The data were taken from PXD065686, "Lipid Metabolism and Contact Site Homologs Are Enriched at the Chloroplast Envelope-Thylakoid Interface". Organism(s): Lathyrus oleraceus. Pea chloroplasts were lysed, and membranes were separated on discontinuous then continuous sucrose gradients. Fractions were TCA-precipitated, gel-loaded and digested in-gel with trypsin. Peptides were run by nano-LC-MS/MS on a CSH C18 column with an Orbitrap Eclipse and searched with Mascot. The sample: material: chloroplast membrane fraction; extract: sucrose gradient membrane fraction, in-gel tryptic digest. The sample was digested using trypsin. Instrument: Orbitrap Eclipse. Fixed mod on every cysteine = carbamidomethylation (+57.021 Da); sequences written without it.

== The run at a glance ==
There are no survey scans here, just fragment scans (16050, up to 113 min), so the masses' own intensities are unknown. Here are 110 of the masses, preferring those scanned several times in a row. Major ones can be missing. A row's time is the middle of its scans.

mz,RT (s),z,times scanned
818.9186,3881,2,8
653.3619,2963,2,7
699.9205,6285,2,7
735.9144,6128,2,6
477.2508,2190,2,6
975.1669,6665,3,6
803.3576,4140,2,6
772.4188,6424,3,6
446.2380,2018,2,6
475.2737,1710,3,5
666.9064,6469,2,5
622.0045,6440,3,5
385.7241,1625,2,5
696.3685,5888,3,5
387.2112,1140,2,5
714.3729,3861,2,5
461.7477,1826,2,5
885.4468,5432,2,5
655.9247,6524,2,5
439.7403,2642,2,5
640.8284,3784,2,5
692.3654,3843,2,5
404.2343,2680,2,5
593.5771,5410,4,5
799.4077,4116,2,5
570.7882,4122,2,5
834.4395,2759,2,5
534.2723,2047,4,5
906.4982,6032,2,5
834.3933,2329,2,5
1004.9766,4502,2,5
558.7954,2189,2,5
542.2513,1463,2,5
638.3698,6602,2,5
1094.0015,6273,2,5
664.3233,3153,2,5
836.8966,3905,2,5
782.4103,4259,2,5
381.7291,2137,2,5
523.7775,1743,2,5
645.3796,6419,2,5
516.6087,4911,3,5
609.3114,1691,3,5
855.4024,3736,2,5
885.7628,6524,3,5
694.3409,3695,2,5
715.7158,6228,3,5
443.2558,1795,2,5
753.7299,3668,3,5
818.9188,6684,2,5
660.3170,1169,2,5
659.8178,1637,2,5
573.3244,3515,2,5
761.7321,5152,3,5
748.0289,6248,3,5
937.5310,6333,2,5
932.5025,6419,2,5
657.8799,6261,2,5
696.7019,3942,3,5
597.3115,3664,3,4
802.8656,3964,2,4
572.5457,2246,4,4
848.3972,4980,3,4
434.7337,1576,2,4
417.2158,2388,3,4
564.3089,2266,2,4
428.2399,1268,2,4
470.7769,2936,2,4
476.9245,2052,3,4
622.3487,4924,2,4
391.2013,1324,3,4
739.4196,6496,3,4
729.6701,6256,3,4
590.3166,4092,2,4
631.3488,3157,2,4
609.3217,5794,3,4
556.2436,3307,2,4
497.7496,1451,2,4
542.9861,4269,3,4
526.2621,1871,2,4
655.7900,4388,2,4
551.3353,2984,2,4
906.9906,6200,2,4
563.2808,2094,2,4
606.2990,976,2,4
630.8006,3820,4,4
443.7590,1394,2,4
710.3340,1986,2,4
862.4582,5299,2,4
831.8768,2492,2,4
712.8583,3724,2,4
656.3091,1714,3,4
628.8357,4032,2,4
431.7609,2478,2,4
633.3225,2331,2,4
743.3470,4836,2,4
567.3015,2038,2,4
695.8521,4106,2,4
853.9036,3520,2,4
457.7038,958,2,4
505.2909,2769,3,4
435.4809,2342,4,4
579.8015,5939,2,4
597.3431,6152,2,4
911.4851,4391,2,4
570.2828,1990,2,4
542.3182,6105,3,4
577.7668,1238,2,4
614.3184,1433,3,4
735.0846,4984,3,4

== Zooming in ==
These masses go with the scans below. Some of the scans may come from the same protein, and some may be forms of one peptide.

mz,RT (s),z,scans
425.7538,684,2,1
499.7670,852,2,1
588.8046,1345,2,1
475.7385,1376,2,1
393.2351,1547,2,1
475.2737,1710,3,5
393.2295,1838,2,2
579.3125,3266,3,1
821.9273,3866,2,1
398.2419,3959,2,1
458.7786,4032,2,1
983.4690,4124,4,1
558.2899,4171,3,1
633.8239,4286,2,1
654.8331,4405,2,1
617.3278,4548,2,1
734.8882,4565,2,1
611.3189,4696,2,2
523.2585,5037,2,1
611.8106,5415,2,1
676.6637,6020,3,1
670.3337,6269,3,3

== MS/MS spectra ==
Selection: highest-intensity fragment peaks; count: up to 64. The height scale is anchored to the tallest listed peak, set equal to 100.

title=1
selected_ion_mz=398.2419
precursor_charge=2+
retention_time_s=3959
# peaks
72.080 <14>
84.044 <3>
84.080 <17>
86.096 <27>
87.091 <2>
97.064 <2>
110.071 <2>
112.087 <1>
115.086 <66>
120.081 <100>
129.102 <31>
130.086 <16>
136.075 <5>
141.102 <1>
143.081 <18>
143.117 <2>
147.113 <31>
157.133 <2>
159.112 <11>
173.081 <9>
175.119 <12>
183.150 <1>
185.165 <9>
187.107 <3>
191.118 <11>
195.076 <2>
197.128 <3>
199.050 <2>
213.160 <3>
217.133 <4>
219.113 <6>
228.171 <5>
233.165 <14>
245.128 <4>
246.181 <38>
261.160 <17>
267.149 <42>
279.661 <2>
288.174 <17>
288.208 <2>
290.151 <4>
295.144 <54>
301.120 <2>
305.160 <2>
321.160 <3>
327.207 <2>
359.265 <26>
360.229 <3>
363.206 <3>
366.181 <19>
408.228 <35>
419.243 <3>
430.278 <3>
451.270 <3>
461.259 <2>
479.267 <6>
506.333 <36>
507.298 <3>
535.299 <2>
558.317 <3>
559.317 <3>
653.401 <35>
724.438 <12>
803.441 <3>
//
Interpretation: AAFFLVK (prob. 0.99)
What each peak is:
72.080 immonium V
84.080 immonium K-NH3
86.096 immonium L/I
115.086 a2+
120.081 immonium F
129.102 y1-H2O+
130.086 y1-NH3+
143.081 b2+
147.113 y1+
185.165 int LV-CO
191.118 int AF-CO
213.160 int LV
219.113 int AF
228.171 y2-H2O+
233.165 int FL-CO
246.181 y2+
261.160 int FL
267.149 int FF-CO
290.151 b3+
295.144 int FF
327.207 y5++
359.265 y3+
360.229 int FLV
366.181 int AFF
408.228 int FFL
479.267 int AFFL
506.333 y4+
507.298 int FFLV
653.401 y5+
724.438 y6+

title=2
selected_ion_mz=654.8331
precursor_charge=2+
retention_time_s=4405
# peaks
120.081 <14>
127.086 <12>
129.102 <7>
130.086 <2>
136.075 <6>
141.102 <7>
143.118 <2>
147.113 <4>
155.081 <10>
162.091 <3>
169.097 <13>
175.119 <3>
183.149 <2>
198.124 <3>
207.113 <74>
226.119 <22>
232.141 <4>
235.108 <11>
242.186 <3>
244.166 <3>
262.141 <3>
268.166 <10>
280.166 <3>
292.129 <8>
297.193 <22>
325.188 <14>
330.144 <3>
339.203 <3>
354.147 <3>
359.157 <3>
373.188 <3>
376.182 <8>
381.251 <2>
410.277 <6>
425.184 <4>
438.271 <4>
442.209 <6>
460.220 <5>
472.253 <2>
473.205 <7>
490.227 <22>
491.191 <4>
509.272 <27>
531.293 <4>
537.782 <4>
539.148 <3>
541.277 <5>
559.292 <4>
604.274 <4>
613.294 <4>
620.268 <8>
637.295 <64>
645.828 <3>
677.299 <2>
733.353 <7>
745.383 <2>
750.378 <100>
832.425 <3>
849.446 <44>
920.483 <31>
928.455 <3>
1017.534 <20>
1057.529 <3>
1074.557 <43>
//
Interpretation: SFGPAVIFNNDK (prob. 0.99)
What each peak is:
120.081 immonium F
127.086 int GP-CO
129.102 y1-H2O+
130.086 y1-NH3+
141.102 int PA-CO
147.113 y1+
155.081 int GP
169.097 int PA
207.113 a2+
226.119 int GPA
235.108 b2+
262.141 y2+
268.166 int PAV
292.129 b3+
325.188 int GPAV
359.157 y3-NH3+
373.188 int FGPA
376.182 y3+
381.251 int PAVI
442.209 b5-H2O+
460.220 b5+
490.227 y4+
491.191 int FNND
509.272 y9++
531.293 a6+
537.782 y10++
541.277 b6-H2O+
559.292 b6+
620.268 y5-NH3+
637.295 y5+
645.828 precursor-H2O++
733.353 y6-NH3+
750.378 y6+
832.425 y7-NH3+
849.446 y7+
920.483 y8+
1017.534 y9+
1057.529 y10-NH3+
1074.557 y10+

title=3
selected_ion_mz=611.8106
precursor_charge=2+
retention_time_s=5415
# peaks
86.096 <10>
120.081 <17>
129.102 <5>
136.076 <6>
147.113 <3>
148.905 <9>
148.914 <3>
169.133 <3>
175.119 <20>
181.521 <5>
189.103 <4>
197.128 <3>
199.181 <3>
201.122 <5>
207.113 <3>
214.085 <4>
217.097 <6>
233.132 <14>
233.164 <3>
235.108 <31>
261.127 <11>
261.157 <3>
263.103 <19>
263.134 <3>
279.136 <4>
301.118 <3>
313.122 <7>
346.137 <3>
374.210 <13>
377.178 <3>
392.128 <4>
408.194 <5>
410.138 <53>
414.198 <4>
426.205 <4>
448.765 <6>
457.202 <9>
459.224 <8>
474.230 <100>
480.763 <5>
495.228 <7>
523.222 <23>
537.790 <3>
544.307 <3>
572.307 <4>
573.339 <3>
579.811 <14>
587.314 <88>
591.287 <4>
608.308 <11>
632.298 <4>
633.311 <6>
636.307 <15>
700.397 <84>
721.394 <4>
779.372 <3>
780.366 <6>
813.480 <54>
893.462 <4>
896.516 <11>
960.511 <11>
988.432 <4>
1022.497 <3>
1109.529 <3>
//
Interpretation: N[Deamidated]FM[Oxidation]LLLPSDR (prob. 0.99)
What each peak is:
86.096 immonium L/I
120.081 immonium F
175.119 y1+
233.132 int M[Oxidation]L-CO
235.108 a2+
261.127 int M[Oxidation]L
263.103 b2+
346.137 b3-CH4SO+
374.210 int M[Oxidation]LL
377.178 y3+
392.128 b3-H2O+
408.194 int FM[Oxidation]L
410.138 b3+
448.765 y8-CH4SO++
457.202 y4-NH3+
459.224 b4-CH4SO+
474.230 y4+
480.763 y8++
495.228 a4+
523.222 b4+
572.307 b5-CH4SO+
579.811 precursor-CH4SO++
587.314 y5+
608.308 a5+
636.307 b5+
700.397 y6+
813.480 y7+
896.516 y8-CH4SO+
960.511 y8+

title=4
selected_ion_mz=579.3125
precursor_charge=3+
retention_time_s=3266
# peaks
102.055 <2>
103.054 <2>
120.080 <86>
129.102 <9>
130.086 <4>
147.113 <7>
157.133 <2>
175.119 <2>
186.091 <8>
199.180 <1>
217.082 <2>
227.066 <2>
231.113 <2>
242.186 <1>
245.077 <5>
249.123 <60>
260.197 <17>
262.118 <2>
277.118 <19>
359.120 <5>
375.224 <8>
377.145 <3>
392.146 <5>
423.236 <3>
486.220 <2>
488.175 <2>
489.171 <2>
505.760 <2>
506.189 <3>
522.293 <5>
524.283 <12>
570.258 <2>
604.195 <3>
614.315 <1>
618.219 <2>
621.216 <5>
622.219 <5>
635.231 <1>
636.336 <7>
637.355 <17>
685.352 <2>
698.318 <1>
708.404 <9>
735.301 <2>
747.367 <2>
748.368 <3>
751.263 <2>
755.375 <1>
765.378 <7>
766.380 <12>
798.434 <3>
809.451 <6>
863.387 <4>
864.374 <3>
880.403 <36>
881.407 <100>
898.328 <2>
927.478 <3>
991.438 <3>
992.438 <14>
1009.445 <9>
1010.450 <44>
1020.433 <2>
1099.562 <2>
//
Interpretation: IAKPTTADETALTTFR (prob. 0.90)
What each peak is:
102.055 immonium E
120.080 immonium F
157.133 a2+
175.119 y1+
423.236 y3+
486.220 int PTTAD
505.760 b10-H2O++
524.283 y4+
708.404 y6+
798.434 b8+
809.451 y7+
927.478 b9+
1099.562 b11+
Apparently also in the isolation window: FEDENFDLK (2+, m/z 578.76): y1+ 147.113, y2+ 260.197, b2+ 277.118, y3+ 375.224, b3+ 392.146, y4+ 522.293, b5+ 635.231, y5+ 636.336, y6+ 765.378, y7+ 880.403, y8+ 1009.445

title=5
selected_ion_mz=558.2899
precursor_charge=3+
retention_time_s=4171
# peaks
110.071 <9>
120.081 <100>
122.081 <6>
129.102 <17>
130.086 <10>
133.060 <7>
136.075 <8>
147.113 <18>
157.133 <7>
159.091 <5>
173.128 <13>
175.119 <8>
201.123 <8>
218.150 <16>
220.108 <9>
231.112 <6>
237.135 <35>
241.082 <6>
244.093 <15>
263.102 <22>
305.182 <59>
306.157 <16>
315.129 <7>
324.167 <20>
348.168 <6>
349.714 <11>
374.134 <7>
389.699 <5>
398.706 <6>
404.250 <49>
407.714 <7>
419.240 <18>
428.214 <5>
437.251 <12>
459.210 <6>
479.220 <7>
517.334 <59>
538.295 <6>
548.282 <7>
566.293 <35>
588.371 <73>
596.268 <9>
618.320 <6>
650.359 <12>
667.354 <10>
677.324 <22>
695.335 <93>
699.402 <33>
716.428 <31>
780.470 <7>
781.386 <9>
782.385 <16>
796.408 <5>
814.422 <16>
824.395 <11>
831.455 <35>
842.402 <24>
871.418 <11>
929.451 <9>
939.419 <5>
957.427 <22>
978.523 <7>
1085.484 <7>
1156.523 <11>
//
Interpretation: VHSIEEFDQALVSAK (prob. 0.98)
What each peak is:
110.071 immonium H
120.081 immonium F
129.102 y1-H2O+
130.086 y1-NH3+
147.113 y1+
201.123 y2-NH3+
218.150 y2+
237.135 b2+
244.093 int DQ
263.102 int FD
305.182 y3+
306.157 b3-H2O+
315.129 int DQA
324.167 b3+
348.168 b6++
349.714 y7-H2O++
404.250 y4+
419.240 b4-H2O+
428.214 int DQAL
437.251 b4+
459.210 int SIEE
479.220 b8++
517.334 y5+
538.295 a5+
548.282 b5-H2O+
566.293 b5+
588.371 y6+
677.324 b6-H2O+
695.335 b6+
699.402 y7-NH3+
716.428 y7+
814.422 y8-NH3+
824.395 b7-H2O+
831.455 y8+
842.402 b7+
939.419 b8-H2O+
957.427 b8+
978.523 y9+
1085.484 b9+
1156.523 b10+

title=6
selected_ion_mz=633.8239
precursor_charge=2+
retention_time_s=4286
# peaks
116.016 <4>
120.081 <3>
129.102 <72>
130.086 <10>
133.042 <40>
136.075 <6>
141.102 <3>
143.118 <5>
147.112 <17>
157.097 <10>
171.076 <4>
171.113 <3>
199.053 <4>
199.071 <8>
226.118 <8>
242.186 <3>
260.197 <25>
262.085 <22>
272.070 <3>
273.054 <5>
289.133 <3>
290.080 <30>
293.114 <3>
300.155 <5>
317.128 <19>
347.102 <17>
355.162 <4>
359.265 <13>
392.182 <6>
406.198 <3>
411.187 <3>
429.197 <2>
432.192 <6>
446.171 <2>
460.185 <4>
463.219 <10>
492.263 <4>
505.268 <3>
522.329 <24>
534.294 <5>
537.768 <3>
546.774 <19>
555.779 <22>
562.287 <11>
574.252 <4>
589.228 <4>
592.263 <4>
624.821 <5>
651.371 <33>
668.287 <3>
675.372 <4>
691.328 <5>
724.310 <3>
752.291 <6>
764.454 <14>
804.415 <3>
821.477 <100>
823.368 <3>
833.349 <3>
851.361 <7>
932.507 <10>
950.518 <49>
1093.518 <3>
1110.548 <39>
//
Interpretation: GVCEGIEYVLK (prob. 0.99)
What each peak is:
129.102 a2+
130.086 y1-NH3+
133.042 immonium C(cam)
136.075 immonium Y
143.118 int GI-CO
147.112 y1+
157.097 b2+
171.113 int GI
242.186 y2-H2O+
260.197 y2+
262.085 int CE-CO
272.070 int CE-H2O
289.133 a3+
290.080 int CE
293.114 int EY
300.155 int EGI
317.128 b3+
347.102 int CEG
359.265 y3+
392.182 int EYV
406.198 int IEY
429.197 int EGIE
446.171 b4+
460.185 int CEGI
463.219 int GIEY
505.268 int IEYV
522.329 y4+
546.774 y9-H2O++
555.779 y9++
624.821 precursor-H2O++
651.371 y5+
764.454 y6+
821.477 y7+
932.507 y8-H2O+
950.518 y8+
1093.518 y9-NH3+
1110.548 y9+

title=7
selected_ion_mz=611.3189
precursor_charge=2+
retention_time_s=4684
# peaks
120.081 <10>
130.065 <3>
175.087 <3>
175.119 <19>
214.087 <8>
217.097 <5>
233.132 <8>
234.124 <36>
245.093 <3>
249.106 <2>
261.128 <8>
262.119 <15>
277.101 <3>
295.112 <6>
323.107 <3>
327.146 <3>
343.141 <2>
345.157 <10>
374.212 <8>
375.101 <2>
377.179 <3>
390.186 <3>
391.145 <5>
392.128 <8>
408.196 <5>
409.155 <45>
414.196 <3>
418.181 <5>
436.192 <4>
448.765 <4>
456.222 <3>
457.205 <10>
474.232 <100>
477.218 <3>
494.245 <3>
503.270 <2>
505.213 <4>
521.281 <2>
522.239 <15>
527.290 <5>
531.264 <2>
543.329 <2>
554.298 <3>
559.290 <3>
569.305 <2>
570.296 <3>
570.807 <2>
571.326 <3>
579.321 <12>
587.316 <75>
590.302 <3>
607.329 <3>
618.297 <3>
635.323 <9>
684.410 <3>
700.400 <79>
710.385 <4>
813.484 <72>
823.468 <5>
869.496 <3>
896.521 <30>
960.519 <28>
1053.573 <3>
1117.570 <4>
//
Compared with scan 3, this peptide measures about 0.98 Da lighter. The peaks in common include scan 3's y1+, y3+, y4+, y5+, y6+, y7+ and y8+. Moved by the same mass: scan 3's b2+ to 262.119, b3+ to 409.155, b4+ to 522.239, b5+ to 635.323.
Interpretation: NFM[Oxidation]LLLPSDR (prob. 0.99)
What each peak is:
120.081 immonium F
175.119 y1+
233.132 int M[Oxidation]L-CO
234.124 a2+
245.093 b2-NH3+
261.128 int M[Oxidation]L
262.119 b2+
295.112 int FM[Oxidation]
345.157 b3-CH4SO+
374.212 int M[Oxidation]LL
377.179 y3+
391.145 b3-H2O+
392.128 b3-NH3+
408.196 int FM[Oxidation]L
409.155 b3+
456.222 y4-H2O+
457.205 y4-NH3+
474.232 y4+
494.245 a4+
505.213 b4-NH3+
521.281 int FM[Oxidation]LL
522.239 b4+
554.298 y9++
569.305 y5-H2O+
571.326 b5-CH4SO+
579.321 precursor-CH4SO++
587.316 y5+
607.329 a5+
618.297 b5-NH3+
635.323 b5+
684.410 b6-CH4SO+
700.400 y6+
813.484 y7+
896.521 y8-CH4SO+
960.519 y8+

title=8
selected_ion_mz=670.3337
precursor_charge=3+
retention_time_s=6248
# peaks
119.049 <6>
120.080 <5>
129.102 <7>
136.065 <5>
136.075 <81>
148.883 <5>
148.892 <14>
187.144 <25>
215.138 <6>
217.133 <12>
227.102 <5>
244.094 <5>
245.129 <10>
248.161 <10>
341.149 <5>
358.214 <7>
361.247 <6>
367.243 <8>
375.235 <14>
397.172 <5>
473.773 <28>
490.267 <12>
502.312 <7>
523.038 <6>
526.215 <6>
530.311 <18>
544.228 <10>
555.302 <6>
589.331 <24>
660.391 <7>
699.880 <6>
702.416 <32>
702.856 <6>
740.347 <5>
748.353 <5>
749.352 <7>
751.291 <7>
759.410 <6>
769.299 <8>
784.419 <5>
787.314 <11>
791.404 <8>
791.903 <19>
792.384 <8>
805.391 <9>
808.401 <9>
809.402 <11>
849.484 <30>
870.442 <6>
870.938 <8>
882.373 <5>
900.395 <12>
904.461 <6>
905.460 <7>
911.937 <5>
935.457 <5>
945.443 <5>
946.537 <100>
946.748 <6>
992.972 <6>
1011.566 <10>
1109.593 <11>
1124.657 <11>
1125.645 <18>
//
Interpretation: ENPESTEIYPFLVDLSR (prob. 0.99)
What each peak is:
120.080 immonium F
136.075 immonium Y
217.133 int PF-CO
227.102 int PE
244.094 b2+
245.129 int PF
341.149 b3+
358.214 y3-NH3+
375.235 y3+
473.773 y8++
490.267 y4+
544.228 int PESTE
555.302 y9++
589.331 y5+
702.416 y6+
769.299 b7-H2O+
787.314 b7+
849.484 y7+
900.395 b8+
946.537 y8+
1109.593 y9+
Apparently also in the isolation window: RPIYYDEGTRPM[Oxidation]LYDEGLEITK (4+, m/z 669.58): y2+ 248.161, y3+ 361.247, b3+ 367.243, b4+ 530.311, y6+ 660.391, b6+ 808.401, y8+ 904.461

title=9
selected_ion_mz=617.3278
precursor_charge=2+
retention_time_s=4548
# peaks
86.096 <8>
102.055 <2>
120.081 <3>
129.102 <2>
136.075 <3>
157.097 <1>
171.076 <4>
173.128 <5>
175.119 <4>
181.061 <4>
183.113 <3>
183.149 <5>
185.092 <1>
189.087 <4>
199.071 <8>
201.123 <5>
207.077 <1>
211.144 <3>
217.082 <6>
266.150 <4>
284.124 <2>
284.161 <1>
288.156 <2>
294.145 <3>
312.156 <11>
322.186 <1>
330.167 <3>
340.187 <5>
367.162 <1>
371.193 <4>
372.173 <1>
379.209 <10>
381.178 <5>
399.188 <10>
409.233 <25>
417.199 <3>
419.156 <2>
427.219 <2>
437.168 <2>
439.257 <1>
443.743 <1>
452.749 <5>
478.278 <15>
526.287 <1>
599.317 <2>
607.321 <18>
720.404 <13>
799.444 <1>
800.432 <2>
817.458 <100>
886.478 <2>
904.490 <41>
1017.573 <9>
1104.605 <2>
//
Interpretation: ESLSPLEVGFR (prob. 0.99)
What each peak is:
86.096 immonium L/I
102.055 a1+
120.081 immonium F
129.102 int VG-CO
157.097 int VG
173.128 int SL-CO
175.119 y1+
183.113 int SL-H2O
183.149 int PL-CO
185.092 int SP
189.087 a2+
199.071 b2-H2O+
201.123 int SL
211.144 int PL
217.082 b2+
288.156 int SLS
312.156 b3-H2O+
322.186 y2+
330.167 b3+
340.187 int PLE
379.209 y3+
399.188 b4-H2O+
409.233 y7++
417.199 b4+
427.219 int SPLE
439.257 int PLEV
443.743 y8-H2O++
452.749 y8++
478.278 y4+
607.321 y5+
720.404 y6+
799.444 y7-H2O+
800.432 y7-NH3+
817.458 y7+
886.478 y8-H2O+
904.490 y8+
1017.573 y9+
1104.605 y10+

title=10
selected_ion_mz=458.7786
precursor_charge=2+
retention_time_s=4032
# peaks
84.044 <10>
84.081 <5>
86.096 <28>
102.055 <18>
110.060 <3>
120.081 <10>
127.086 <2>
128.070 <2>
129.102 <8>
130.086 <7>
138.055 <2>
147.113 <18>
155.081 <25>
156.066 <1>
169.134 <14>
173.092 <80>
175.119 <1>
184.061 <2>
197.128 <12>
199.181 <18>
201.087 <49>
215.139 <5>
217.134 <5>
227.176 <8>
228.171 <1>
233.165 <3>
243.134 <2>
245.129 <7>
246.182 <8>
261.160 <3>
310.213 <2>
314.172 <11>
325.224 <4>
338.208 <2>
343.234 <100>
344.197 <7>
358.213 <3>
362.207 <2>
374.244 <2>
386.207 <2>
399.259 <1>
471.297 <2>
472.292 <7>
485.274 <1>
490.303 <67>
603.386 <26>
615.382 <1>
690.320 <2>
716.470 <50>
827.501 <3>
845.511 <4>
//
Interpretation: AELIFPVK (prob. 0.99)
What each peak is:
84.044 immonium E-H2O
84.081 immonium K-NH3
86.096 immonium L/I
102.055 immonium E
120.081 immonium F
129.102 y1-H2O+
130.086 y1-NH3+
147.113 y1+
169.134 int PV-CO
173.092 a2+
197.128 int PV
199.181 int LI-CO
201.087 b2+
215.139 int EL-CO
217.134 int FP-CO
227.176 int LI
228.171 y2-H2O+
233.165 int IF-CO
243.134 int EL
245.129 int FP
246.182 y2+
261.160 int IF
314.172 b3+
325.224 y3-H2O+
343.234 y3+
344.197 int FPV
358.213 int IFP
374.244 int LIF
471.297 int LIFP
472.292 y4-H2O+
490.303 y4+
603.386 y5+
716.470 y6+
827.501 y7-H2O+
845.511 y7+

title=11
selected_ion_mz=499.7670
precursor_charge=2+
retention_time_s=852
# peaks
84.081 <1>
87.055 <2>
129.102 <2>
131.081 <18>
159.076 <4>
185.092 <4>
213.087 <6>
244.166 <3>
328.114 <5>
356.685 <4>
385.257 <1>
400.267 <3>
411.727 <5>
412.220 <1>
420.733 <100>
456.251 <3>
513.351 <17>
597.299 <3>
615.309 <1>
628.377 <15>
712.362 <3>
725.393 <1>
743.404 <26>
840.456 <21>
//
Interpretation: SAPDDIRPK (prob. 0.99)
What each peak is:
84.081 immonium K-NH3
129.102 y1-H2O+
131.081 a2+
159.076 b2+
185.092 int PD-CO
213.087 int PD
244.166 y2+
328.114 int PDD
400.267 y3+
411.727 y7-H2O++
412.220 y7-NH3++
420.733 y7++
456.251 y8++
513.351 y4+
597.299 int PDDIR
628.377 y5+
725.393 y6-H2O+
743.404 y6+
840.456 y7+

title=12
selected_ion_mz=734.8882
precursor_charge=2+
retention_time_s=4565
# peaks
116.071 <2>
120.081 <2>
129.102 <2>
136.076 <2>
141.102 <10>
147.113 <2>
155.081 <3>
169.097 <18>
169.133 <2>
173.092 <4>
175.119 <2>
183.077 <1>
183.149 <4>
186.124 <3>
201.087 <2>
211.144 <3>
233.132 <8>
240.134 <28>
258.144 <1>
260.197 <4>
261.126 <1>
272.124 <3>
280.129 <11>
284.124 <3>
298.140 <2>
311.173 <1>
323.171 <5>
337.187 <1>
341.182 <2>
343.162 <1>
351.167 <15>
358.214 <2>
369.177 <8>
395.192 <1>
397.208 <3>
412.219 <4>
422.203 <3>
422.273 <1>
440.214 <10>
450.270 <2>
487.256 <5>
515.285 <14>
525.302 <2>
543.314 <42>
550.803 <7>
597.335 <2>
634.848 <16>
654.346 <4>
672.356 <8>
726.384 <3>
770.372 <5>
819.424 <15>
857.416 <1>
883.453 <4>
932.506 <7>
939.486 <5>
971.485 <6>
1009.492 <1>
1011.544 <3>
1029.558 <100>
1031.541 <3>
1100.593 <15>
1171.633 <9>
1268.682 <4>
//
Interpretation: EAPAAPLFEPGELK (prob. 0.99)
What each peak is:
120.081 immonium F
129.102 y1-H2O+
141.102 int AP-CO
147.113 y1+
155.081 int PG
169.097 int AP
173.092 a2+
183.077 b2-H2O+
183.149 int PL-CO
201.087 b2+
211.144 int PL
240.134 int APA
260.197 y2+
280.129 b3-H2O+
284.124 int EPG
298.140 b3+
311.173 int APAA
337.187 int PAAP
341.182 a4+
351.167 b4-H2O+
358.214 int PLF
369.177 b4+
397.208 int PGEL
412.219 a5+
422.203 b5-H2O+
440.214 b5+
450.270 int PAAPL
487.256 int PLFE
515.285 y9++
525.302 y5-H2O+
543.314 y5+
550.803 y10++
597.335 int PAAPLF
634.848 y12++
654.346 y6-H2O+
672.356 y6+
819.424 y7+
932.506 y8+
1011.544 y9-H2O+
1029.558 y9+
1100.593 y10+
1171.633 y11+
1268.682 y12+

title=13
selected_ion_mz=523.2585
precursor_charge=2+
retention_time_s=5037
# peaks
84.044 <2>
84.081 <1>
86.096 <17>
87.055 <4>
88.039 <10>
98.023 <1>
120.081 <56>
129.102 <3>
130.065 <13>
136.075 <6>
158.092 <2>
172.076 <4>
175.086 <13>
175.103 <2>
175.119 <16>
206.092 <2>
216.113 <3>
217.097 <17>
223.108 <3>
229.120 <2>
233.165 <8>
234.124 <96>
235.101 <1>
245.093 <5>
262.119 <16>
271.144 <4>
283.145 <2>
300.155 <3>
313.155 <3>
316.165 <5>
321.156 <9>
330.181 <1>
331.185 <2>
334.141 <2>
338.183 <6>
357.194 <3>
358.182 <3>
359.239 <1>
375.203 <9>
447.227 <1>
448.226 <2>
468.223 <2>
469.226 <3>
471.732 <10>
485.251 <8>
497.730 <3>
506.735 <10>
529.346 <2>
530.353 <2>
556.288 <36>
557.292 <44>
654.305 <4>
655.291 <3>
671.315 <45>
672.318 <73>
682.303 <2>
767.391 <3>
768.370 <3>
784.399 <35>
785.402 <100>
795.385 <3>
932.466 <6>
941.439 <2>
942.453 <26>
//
Interpretation: NFLDAFYR (prob. 0.99)
What each peak is:
86.096 immonium L/I
87.055 a1+
88.039 immonium D
120.081 immonium F
136.075 immonium Y
158.092 y1-NH3+
175.119 y1+
229.120 int LD
234.124 a2+
245.093 b2-NH3+
262.119 b2+
300.155 int LDA
321.156 y2-NH3+
334.141 int DAF
338.183 y2+
357.194 b3-H2O+
375.203 b3+
447.227 int FLDA
468.223 y3-NH3+
485.251 y3+
556.288 y4+
671.315 y5+
784.399 y6+

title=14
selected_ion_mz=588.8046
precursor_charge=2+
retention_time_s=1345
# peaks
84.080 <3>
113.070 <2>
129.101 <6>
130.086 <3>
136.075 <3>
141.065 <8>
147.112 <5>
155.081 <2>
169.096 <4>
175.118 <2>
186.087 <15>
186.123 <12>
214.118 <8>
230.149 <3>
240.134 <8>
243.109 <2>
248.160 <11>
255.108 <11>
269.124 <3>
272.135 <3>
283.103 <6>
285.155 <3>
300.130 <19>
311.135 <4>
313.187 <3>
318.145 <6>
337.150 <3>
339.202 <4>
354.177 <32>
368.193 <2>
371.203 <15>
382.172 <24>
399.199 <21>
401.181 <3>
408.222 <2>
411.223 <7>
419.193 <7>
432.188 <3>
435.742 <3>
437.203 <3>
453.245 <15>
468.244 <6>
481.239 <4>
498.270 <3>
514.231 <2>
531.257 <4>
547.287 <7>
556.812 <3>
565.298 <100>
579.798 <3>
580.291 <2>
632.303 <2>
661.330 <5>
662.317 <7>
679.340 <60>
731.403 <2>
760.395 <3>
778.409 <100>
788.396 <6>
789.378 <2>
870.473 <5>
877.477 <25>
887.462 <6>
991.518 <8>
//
Interpretation: GGANVVNPGYTK (prob. 0.99)
What each peak is:
84.080 immonium K-NH3
129.101 y1-H2O+
130.086 y1-NH3+
136.075 immonium Y
147.112 y1+
155.081 int PG
186.087 b3+
186.123 int NV-CO
214.118 int NV
230.149 y2-H2O+
243.109 int GAN
248.160 y2+
269.124 int NPG
272.135 a4+
283.103 b4-NH3+
285.155 int ANV
300.130 b4+
313.187 int NVV
318.145 int PGY
368.193 int VNPG
371.203 a5+
382.172 b5-NH3+
399.199 b5+
411.223 y3+
419.193 int PGYT
432.188 int NPGY
468.244 y4+
481.239 b6-NH3+
498.270 b6+
547.287 y5-H2O+
565.298 y5+
579.798 precursor-H2O++
580.291 precursor-NH3++
661.330 y6-H2O+
662.317 y6-NH3+
679.340 y6+
760.395 y7-H2O+
778.409 y7+
877.477 y8+
991.518 y9+

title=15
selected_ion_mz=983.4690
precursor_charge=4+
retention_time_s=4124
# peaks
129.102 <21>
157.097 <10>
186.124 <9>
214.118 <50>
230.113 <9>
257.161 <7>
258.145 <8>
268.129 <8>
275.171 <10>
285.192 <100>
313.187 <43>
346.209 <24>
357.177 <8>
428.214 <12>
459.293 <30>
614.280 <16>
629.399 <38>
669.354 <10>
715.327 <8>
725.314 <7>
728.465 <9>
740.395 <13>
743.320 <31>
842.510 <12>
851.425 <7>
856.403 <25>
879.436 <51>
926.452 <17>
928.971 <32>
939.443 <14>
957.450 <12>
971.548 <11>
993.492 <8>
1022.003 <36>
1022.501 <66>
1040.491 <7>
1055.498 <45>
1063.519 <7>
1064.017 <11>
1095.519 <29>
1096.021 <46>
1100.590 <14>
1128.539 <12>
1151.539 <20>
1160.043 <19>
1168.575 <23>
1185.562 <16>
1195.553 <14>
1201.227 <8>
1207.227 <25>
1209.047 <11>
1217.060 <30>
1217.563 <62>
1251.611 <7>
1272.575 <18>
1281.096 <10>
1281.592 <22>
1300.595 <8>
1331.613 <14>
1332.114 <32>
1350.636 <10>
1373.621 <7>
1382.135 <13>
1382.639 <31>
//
Interpretation: VGGVPTSAAGEEITTQNEM[Oxidation]GEVGNDENKEENVGILAQK (prob. 0.99)
What each peak is:
129.102 a2+
157.097 b2+
186.124 a3+
214.118 b3+
230.113 int TQ
257.161 y2-H2O+
258.145 y2-NH3+
275.171 y2+
285.192 a4+
313.187 b4+
346.209 y3+
357.177 int PTSA
428.214 int PTSAA
459.293 y4+
629.399 y6+
669.354 b8+
728.465 y7+
740.395 b9+
842.510 y8+
879.436 y16++
926.452 b11+
928.971 y17++
971.548 y9+
993.492 y18++
1022.003 y19++
1022.501 y19++ 13C
1055.498 b12+
1063.519 y20-CH4SO++
1064.017 y20-CH4SO++ 13C
1095.519 y20++
1096.021 y20++ 13C
1100.590 y10+
1151.539 y21-NH3++
1160.043 y21++
1168.575 b13+
1217.060 y22++
1217.563 y22++ 13C
1251.611 b14-H2O+
1272.575 y23-NH3++
1281.096 y23++
1281.592 y23++ 13C
1331.613 y24++
1332.114 y24++ 13C
1373.621 y25-NH3++
1382.135 y25++
1382.639 y25++ 13C

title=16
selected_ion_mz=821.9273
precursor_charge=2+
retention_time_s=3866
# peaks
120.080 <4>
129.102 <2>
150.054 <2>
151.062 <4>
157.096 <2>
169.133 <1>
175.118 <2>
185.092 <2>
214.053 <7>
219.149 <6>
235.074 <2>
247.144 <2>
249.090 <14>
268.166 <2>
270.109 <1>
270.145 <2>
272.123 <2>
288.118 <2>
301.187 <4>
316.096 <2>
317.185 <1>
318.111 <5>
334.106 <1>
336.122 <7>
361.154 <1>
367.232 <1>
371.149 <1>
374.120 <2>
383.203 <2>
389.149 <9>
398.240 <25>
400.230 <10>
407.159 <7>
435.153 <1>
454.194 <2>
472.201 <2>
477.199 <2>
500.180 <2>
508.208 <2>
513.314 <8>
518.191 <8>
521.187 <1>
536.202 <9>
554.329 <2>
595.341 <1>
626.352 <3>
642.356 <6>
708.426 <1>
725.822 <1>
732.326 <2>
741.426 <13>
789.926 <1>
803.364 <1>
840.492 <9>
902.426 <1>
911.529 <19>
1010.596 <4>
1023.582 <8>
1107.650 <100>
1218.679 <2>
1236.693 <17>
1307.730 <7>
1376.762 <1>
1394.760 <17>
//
Interpretation: TM[Oxidation]SAEPVAVVELPQR (prob. 0.99)
What each peak is:
175.118 y1+
185.092 b2-CH4SO+
235.074 int M[Oxidation]S
249.090 b2+
268.166 int PVA
270.109 int SAE-H2O
272.123 b3-CH4SO+
288.118 int SAE
318.111 b3-H2O+
336.122 b3+
367.232 int PVAV
383.203 y3-NH3+
389.149 b4-H2O+
400.230 y3+
407.159 b4+
435.153 int M[Oxidation]SAE
472.201 b5-CH4SO+
508.208 a5+
513.314 y4+
518.191 b5-H2O+
536.202 b5+
554.329 y10++
595.341 int PVAVVE
642.356 y5+
732.326 b7+
741.426 y6+
789.926 precursor-CH4SO++
803.364 b8+
840.492 y7+
902.426 b9+
911.529 y8+
1010.596 y9+
1107.650 y10+
1218.679 y11-H2O+
1236.693 y11+
1307.730 y12+
1376.762 y13-H2O+
1394.760 y13+

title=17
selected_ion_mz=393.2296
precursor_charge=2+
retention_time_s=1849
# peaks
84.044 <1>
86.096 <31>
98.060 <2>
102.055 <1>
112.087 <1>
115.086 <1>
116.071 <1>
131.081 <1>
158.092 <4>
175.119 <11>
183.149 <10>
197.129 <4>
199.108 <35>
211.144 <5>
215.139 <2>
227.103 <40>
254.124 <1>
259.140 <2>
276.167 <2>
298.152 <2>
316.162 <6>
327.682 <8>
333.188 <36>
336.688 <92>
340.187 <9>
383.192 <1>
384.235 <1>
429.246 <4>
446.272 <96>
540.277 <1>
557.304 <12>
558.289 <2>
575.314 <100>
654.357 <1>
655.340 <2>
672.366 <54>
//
Interpretation: LPEIGTR (prob. 0.99)
What each peak is:
84.044 immonium E-H2O
86.096 immonium L/I
102.055 immonium E
112.087 immonium R-NH3
158.092 y1-NH3+
175.119 y1+
183.149 a2+
199.108 int PE-CO
211.144 b2+
227.103 int PE
259.140 y2-NH3+
276.167 y2+
316.162 y3-NH3+
327.682 y6-H2O++
333.188 y3+
336.688 y6++
340.187 b3+
429.246 y4-NH3+
446.272 y4+
557.304 y5-H2O+
558.289 y5-NH3+
575.314 y5+
654.357 y6-H2O+
655.340 y6-NH3+
672.366 y6+

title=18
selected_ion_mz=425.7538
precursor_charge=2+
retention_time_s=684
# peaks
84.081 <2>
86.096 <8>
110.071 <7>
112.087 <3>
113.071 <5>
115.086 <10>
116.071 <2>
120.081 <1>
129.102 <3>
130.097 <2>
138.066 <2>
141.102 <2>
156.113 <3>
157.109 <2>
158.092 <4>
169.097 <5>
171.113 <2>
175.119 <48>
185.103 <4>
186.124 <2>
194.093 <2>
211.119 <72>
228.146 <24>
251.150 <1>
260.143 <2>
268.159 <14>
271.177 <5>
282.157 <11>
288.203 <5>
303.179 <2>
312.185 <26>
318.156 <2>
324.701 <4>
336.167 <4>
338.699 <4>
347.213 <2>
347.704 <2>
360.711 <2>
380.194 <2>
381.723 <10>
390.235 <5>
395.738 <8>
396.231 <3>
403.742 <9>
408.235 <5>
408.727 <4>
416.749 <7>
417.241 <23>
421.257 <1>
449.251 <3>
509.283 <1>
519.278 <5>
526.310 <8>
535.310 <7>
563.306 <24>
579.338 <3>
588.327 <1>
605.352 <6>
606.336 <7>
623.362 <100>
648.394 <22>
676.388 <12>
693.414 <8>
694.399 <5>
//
Interpretation: ARPTHLR (prob. 0.98)
What each peak is:
86.096 immonium L/I
110.071 immonium H
112.087 immonium R-NH3
157.109 y1-H2O+
158.092 y1-NH3+
175.119 y1+
211.119 b2-NH3+
228.146 b2+
251.150 int HL
271.177 y2-NH3+
282.157 b5++
288.203 y2+
303.179 y5-H2O++
312.185 y5++
318.156 int PTH-H2O
336.167 int PTH
338.699 b6++
381.723 y6-NH3++
390.235 y6++
408.235 b4-H2O+
416.749 precursor-H2O++
417.241 precursor-NH3++
449.251 int PTHL
509.283 y4-NH3+
526.310 y4+
535.310 a5+
563.306 b5+
605.352 y5-H2O+
606.336 y5-NH3+
623.362 y5+
648.394 a6+
676.388 b6+

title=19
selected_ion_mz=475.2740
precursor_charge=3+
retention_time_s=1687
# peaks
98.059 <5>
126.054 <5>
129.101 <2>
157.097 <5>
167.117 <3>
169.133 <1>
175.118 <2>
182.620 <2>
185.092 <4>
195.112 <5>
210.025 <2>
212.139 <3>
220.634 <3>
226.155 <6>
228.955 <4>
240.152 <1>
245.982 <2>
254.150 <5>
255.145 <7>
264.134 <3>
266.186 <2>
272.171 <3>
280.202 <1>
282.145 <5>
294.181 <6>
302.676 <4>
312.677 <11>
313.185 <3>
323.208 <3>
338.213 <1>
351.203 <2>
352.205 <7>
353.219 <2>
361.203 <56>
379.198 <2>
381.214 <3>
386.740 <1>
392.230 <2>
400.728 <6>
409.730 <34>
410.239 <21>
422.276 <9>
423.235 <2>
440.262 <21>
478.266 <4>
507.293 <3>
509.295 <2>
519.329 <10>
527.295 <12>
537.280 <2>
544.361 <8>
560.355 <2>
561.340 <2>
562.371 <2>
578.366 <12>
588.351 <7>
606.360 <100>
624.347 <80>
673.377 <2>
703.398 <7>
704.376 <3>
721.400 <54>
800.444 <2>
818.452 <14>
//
Interpretation: KPSPPVPPPSPAPR (prob. 0.99)
What each peak is:
157.097 b3++
167.117 int PP-CO
175.118 y1+
185.092 int PS
195.112 int PP
220.634 y4++
226.155 b2+
254.150 b5++
255.145 y2-NH3+
264.134 int PSP-H2O
272.171 y2+
282.145 int PSP
294.181 int PPV
312.677 y6++
313.185 b3+
361.203 y7++
379.198 int PSPP
381.214 int SPPV
392.230 b4-H2O+
400.728 y8-H2O++
409.730 y8++
410.239 b4+
423.235 y4-NH3+
440.262 y4+
478.266 int PSPPV
507.293 b5+
527.295 y5+
578.366 a6+
588.351 b6-H2O+
606.360 b6+
624.347 y6+
704.376 y7-NH3+
721.400 y7+
800.444 y8-H2O+
818.452 y8+

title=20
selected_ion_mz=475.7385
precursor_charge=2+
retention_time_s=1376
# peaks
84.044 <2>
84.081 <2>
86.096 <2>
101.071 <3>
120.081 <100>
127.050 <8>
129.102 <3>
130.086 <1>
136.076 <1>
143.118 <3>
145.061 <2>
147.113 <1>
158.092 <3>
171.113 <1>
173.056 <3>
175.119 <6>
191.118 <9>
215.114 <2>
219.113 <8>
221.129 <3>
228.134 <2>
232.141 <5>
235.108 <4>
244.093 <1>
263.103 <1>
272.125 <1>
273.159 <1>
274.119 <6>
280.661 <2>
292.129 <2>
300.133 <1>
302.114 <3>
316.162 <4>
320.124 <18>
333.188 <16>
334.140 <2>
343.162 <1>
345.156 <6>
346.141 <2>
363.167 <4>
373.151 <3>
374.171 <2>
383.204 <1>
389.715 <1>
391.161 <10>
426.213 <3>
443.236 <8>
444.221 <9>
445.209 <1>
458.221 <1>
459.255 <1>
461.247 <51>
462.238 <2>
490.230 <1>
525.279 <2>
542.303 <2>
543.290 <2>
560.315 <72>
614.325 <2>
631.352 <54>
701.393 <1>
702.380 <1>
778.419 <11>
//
Interpretation: GDFAVQTGR (prob. 0.99)
What each peak is:
84.044 immonium Q-NH3
101.071 immonium Q
120.081 immonium F
143.118 int AV-CO
145.061 a2+
158.092 y1-NH3+
171.113 int AV
173.056 b2+
175.119 y1+
191.118 int FA-CO
215.114 y2-NH3+
219.113 int FA
228.134 int VQ
232.141 y2+
235.108 int DF-CO
263.103 int DF
280.661 y5++
292.129 a3+
302.114 b3-H2O+
316.162 y3-NH3+
320.124 b3+
333.188 y3+
334.140 int DFA
363.167 a4+
373.151 b4-H2O+
389.715 y7++
391.161 b4+
443.236 y4-H2O+
444.221 y4-NH3+
461.247 y4+
462.238 a5+
490.230 b5+
542.303 y5-H2O+
543.290 y5-NH3+
560.315 y5+
614.325 y6-NH3+
631.352 y6+
778.419 y7+

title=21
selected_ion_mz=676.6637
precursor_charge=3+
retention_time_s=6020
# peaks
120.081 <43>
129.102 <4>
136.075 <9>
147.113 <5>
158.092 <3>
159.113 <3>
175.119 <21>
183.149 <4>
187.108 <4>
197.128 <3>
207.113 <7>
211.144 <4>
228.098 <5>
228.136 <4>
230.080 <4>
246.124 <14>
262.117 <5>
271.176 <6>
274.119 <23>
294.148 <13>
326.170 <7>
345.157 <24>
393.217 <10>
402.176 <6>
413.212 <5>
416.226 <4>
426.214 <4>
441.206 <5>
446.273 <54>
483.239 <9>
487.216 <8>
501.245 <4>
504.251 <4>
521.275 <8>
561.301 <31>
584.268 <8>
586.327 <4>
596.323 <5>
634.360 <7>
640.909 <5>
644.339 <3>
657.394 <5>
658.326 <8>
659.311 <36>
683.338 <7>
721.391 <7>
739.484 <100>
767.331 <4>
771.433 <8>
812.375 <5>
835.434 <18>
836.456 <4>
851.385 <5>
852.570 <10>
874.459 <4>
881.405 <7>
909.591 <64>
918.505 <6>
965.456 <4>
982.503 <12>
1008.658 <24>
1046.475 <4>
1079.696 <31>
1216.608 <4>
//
Interpretation: VSANDPVESFFNSIQVM[Oxidation]K (prob. 0.99)
What each peak is:
120.081 immonium F
129.102 y1-H2O+
147.113 y1+
159.113 a2+
187.108 b2+
294.148 y2+
326.170 int PVE
393.217 y3+
483.239 y8-NH3++
487.216 b5+
504.251 y4-NH3+
521.275 y4+
584.268 b6+
634.360 y5+
657.394 y6-CH4SO+
683.338 b7+
721.391 y6+
771.433 y7-CH4SO+
812.375 b8+
835.434 y7+
881.405 b9-H2O+
918.505 y8-CH4SO+
982.503 y8+
1046.475 b10+
1216.608 y10+

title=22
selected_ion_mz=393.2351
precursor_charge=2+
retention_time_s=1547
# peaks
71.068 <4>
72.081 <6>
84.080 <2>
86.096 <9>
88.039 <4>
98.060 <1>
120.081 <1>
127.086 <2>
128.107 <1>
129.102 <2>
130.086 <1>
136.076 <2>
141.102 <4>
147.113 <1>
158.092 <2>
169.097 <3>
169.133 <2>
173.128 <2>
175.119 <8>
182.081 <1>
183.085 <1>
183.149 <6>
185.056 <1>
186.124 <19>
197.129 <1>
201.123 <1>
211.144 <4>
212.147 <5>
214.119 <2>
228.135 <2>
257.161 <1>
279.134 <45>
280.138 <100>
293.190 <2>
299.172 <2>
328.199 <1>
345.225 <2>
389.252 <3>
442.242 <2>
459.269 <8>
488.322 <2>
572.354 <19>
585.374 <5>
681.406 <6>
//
Interpretation: NVLNAVR (prob. 0.98)
What each peak is:
72.081 immonium V
86.096 immonium L/I
158.092 y1-NH3+
175.119 y1+
186.124 a2+
214.119 b2+
257.161 y2-NH3+
299.172 int LNA
328.199 y3-NH3+
345.225 y3+
442.242 y4-NH3+
459.269 y4+
572.354 y5+

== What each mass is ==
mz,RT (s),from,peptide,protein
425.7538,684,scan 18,ARPTHLR,RRM domain-containing protein (A0A9D4YED9)
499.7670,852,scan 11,SAPDDIRPK,Epimerase protein SDR39U1 chloroplastic (A0A9D4ZWI0)
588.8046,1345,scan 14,GGANVVNPGYTK,Aquaporin PIP1-2 (A0A9D4YHZ1)
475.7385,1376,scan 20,GDFAVQTGR,NDPK2
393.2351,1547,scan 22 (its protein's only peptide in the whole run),NVLNAVR,Bifunctional protein FolD 4 (A0A9D4XWE4) (rests on one peptide)
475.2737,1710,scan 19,KPSPPVPPPSPAPR,RRM domain-containing protein (A0A9D4YED9)
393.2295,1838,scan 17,LPEIGTR,EF-hand domain-containing protein (A0A9D4WFK9)
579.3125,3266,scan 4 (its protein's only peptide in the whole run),IAKPTTADETALTTFR,Chalcone-flavonone isomerase family protein (A0A9D5BDS0) (rests on one peptide)
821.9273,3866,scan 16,TM[Oxidation]SAEPVAVVELPQR,a variant or close relative of CCD1
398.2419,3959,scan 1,AAFFLVK,CRAL-TRIO domain-containing protein (A0A9D4VV54)
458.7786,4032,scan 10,AELIFPVK,Epimerase protein SDR39U1 chloroplastic (A0A9D4ZWI0)
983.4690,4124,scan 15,VGGVPTSAAGEEITTQNEM[Oxidation]GEVGNDENKEENVGILAQK,EF-hand domain-containing protein (A0A9D4WFK9)
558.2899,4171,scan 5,VHSIEEFDQALVSAK,Thioredoxin-like protein cdsp32 (A0A9D5A4L7)
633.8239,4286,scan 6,GVCEGIEYVLK,peptidylprolyl isomerase (A0A9D4ZTX9)
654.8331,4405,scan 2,SFGPAVIFNNDK,PIP2-2
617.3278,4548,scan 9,ESLSPLEVGFR,EF-hand domain-containing protein (A0A9D4WFK9)
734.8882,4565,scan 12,EAPAAPLFEPGELK,Aquaporin PIP1-2 (A0A9D4YHZ1)
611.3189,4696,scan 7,NFM[Oxidation]LLLPSDR,EF-hand domain-containing protein (A0A9D4WFK9)
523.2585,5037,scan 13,NFLDAFYR,Hypoxanthine-guanine phosphoribosyltransferase (A0A9D4X5A5)
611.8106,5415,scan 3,N[Deamidated]FM[Oxidation]LLLPSDR,EF-hand domain-containing protein (A0A9D4WFK9)
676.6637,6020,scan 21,VSANDPVESFFNSIQVM[Oxidation]K,EF-hand domain-containing protein (A0A9D4WFK9)
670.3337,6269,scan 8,ENPESTEIYPFLVDLSR,Thioredoxin-like protein cdsp32 (A0A9D5A4L7)

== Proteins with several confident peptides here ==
- Scans 3, 7, 9, 15, 17 and 21: 5 peptides of EF-hand domain-containing protein (KIW84_065015, A0A9D4WFK9). These scans cover residues 2-30, 263-300, 486-495 and 566-572 of its 799 residues.
- Scans 5 and 8: 2 peptides of Thioredoxin-like protein cdsp32 (KIW84_060030, A0A9D5A4L7). These scans cover residues 73-87 and 99-115 of its 179 residues.
- Scans 10 and 11: 2 peptides of Epimerase protein SDR39U1 chloroplastic (KIW84_074170, A0A9D4ZWI0). These scans cover residues 84-91 and 151-159 of its 349 residues.
- Scans 12 and 14: 2 peptides of Aquaporin PIP1-2 (KIW84_025339, A0A9D4YHZ1). These scans cover residues 33-46 and 164-175 of its 287 residues.
- Scans 18 and 19: 2 peptides of RRM domain-containing protein (KIW84_023984, A0A9D4YED9). These scans cover residues 167-180 and 195-201 of its 305 residues.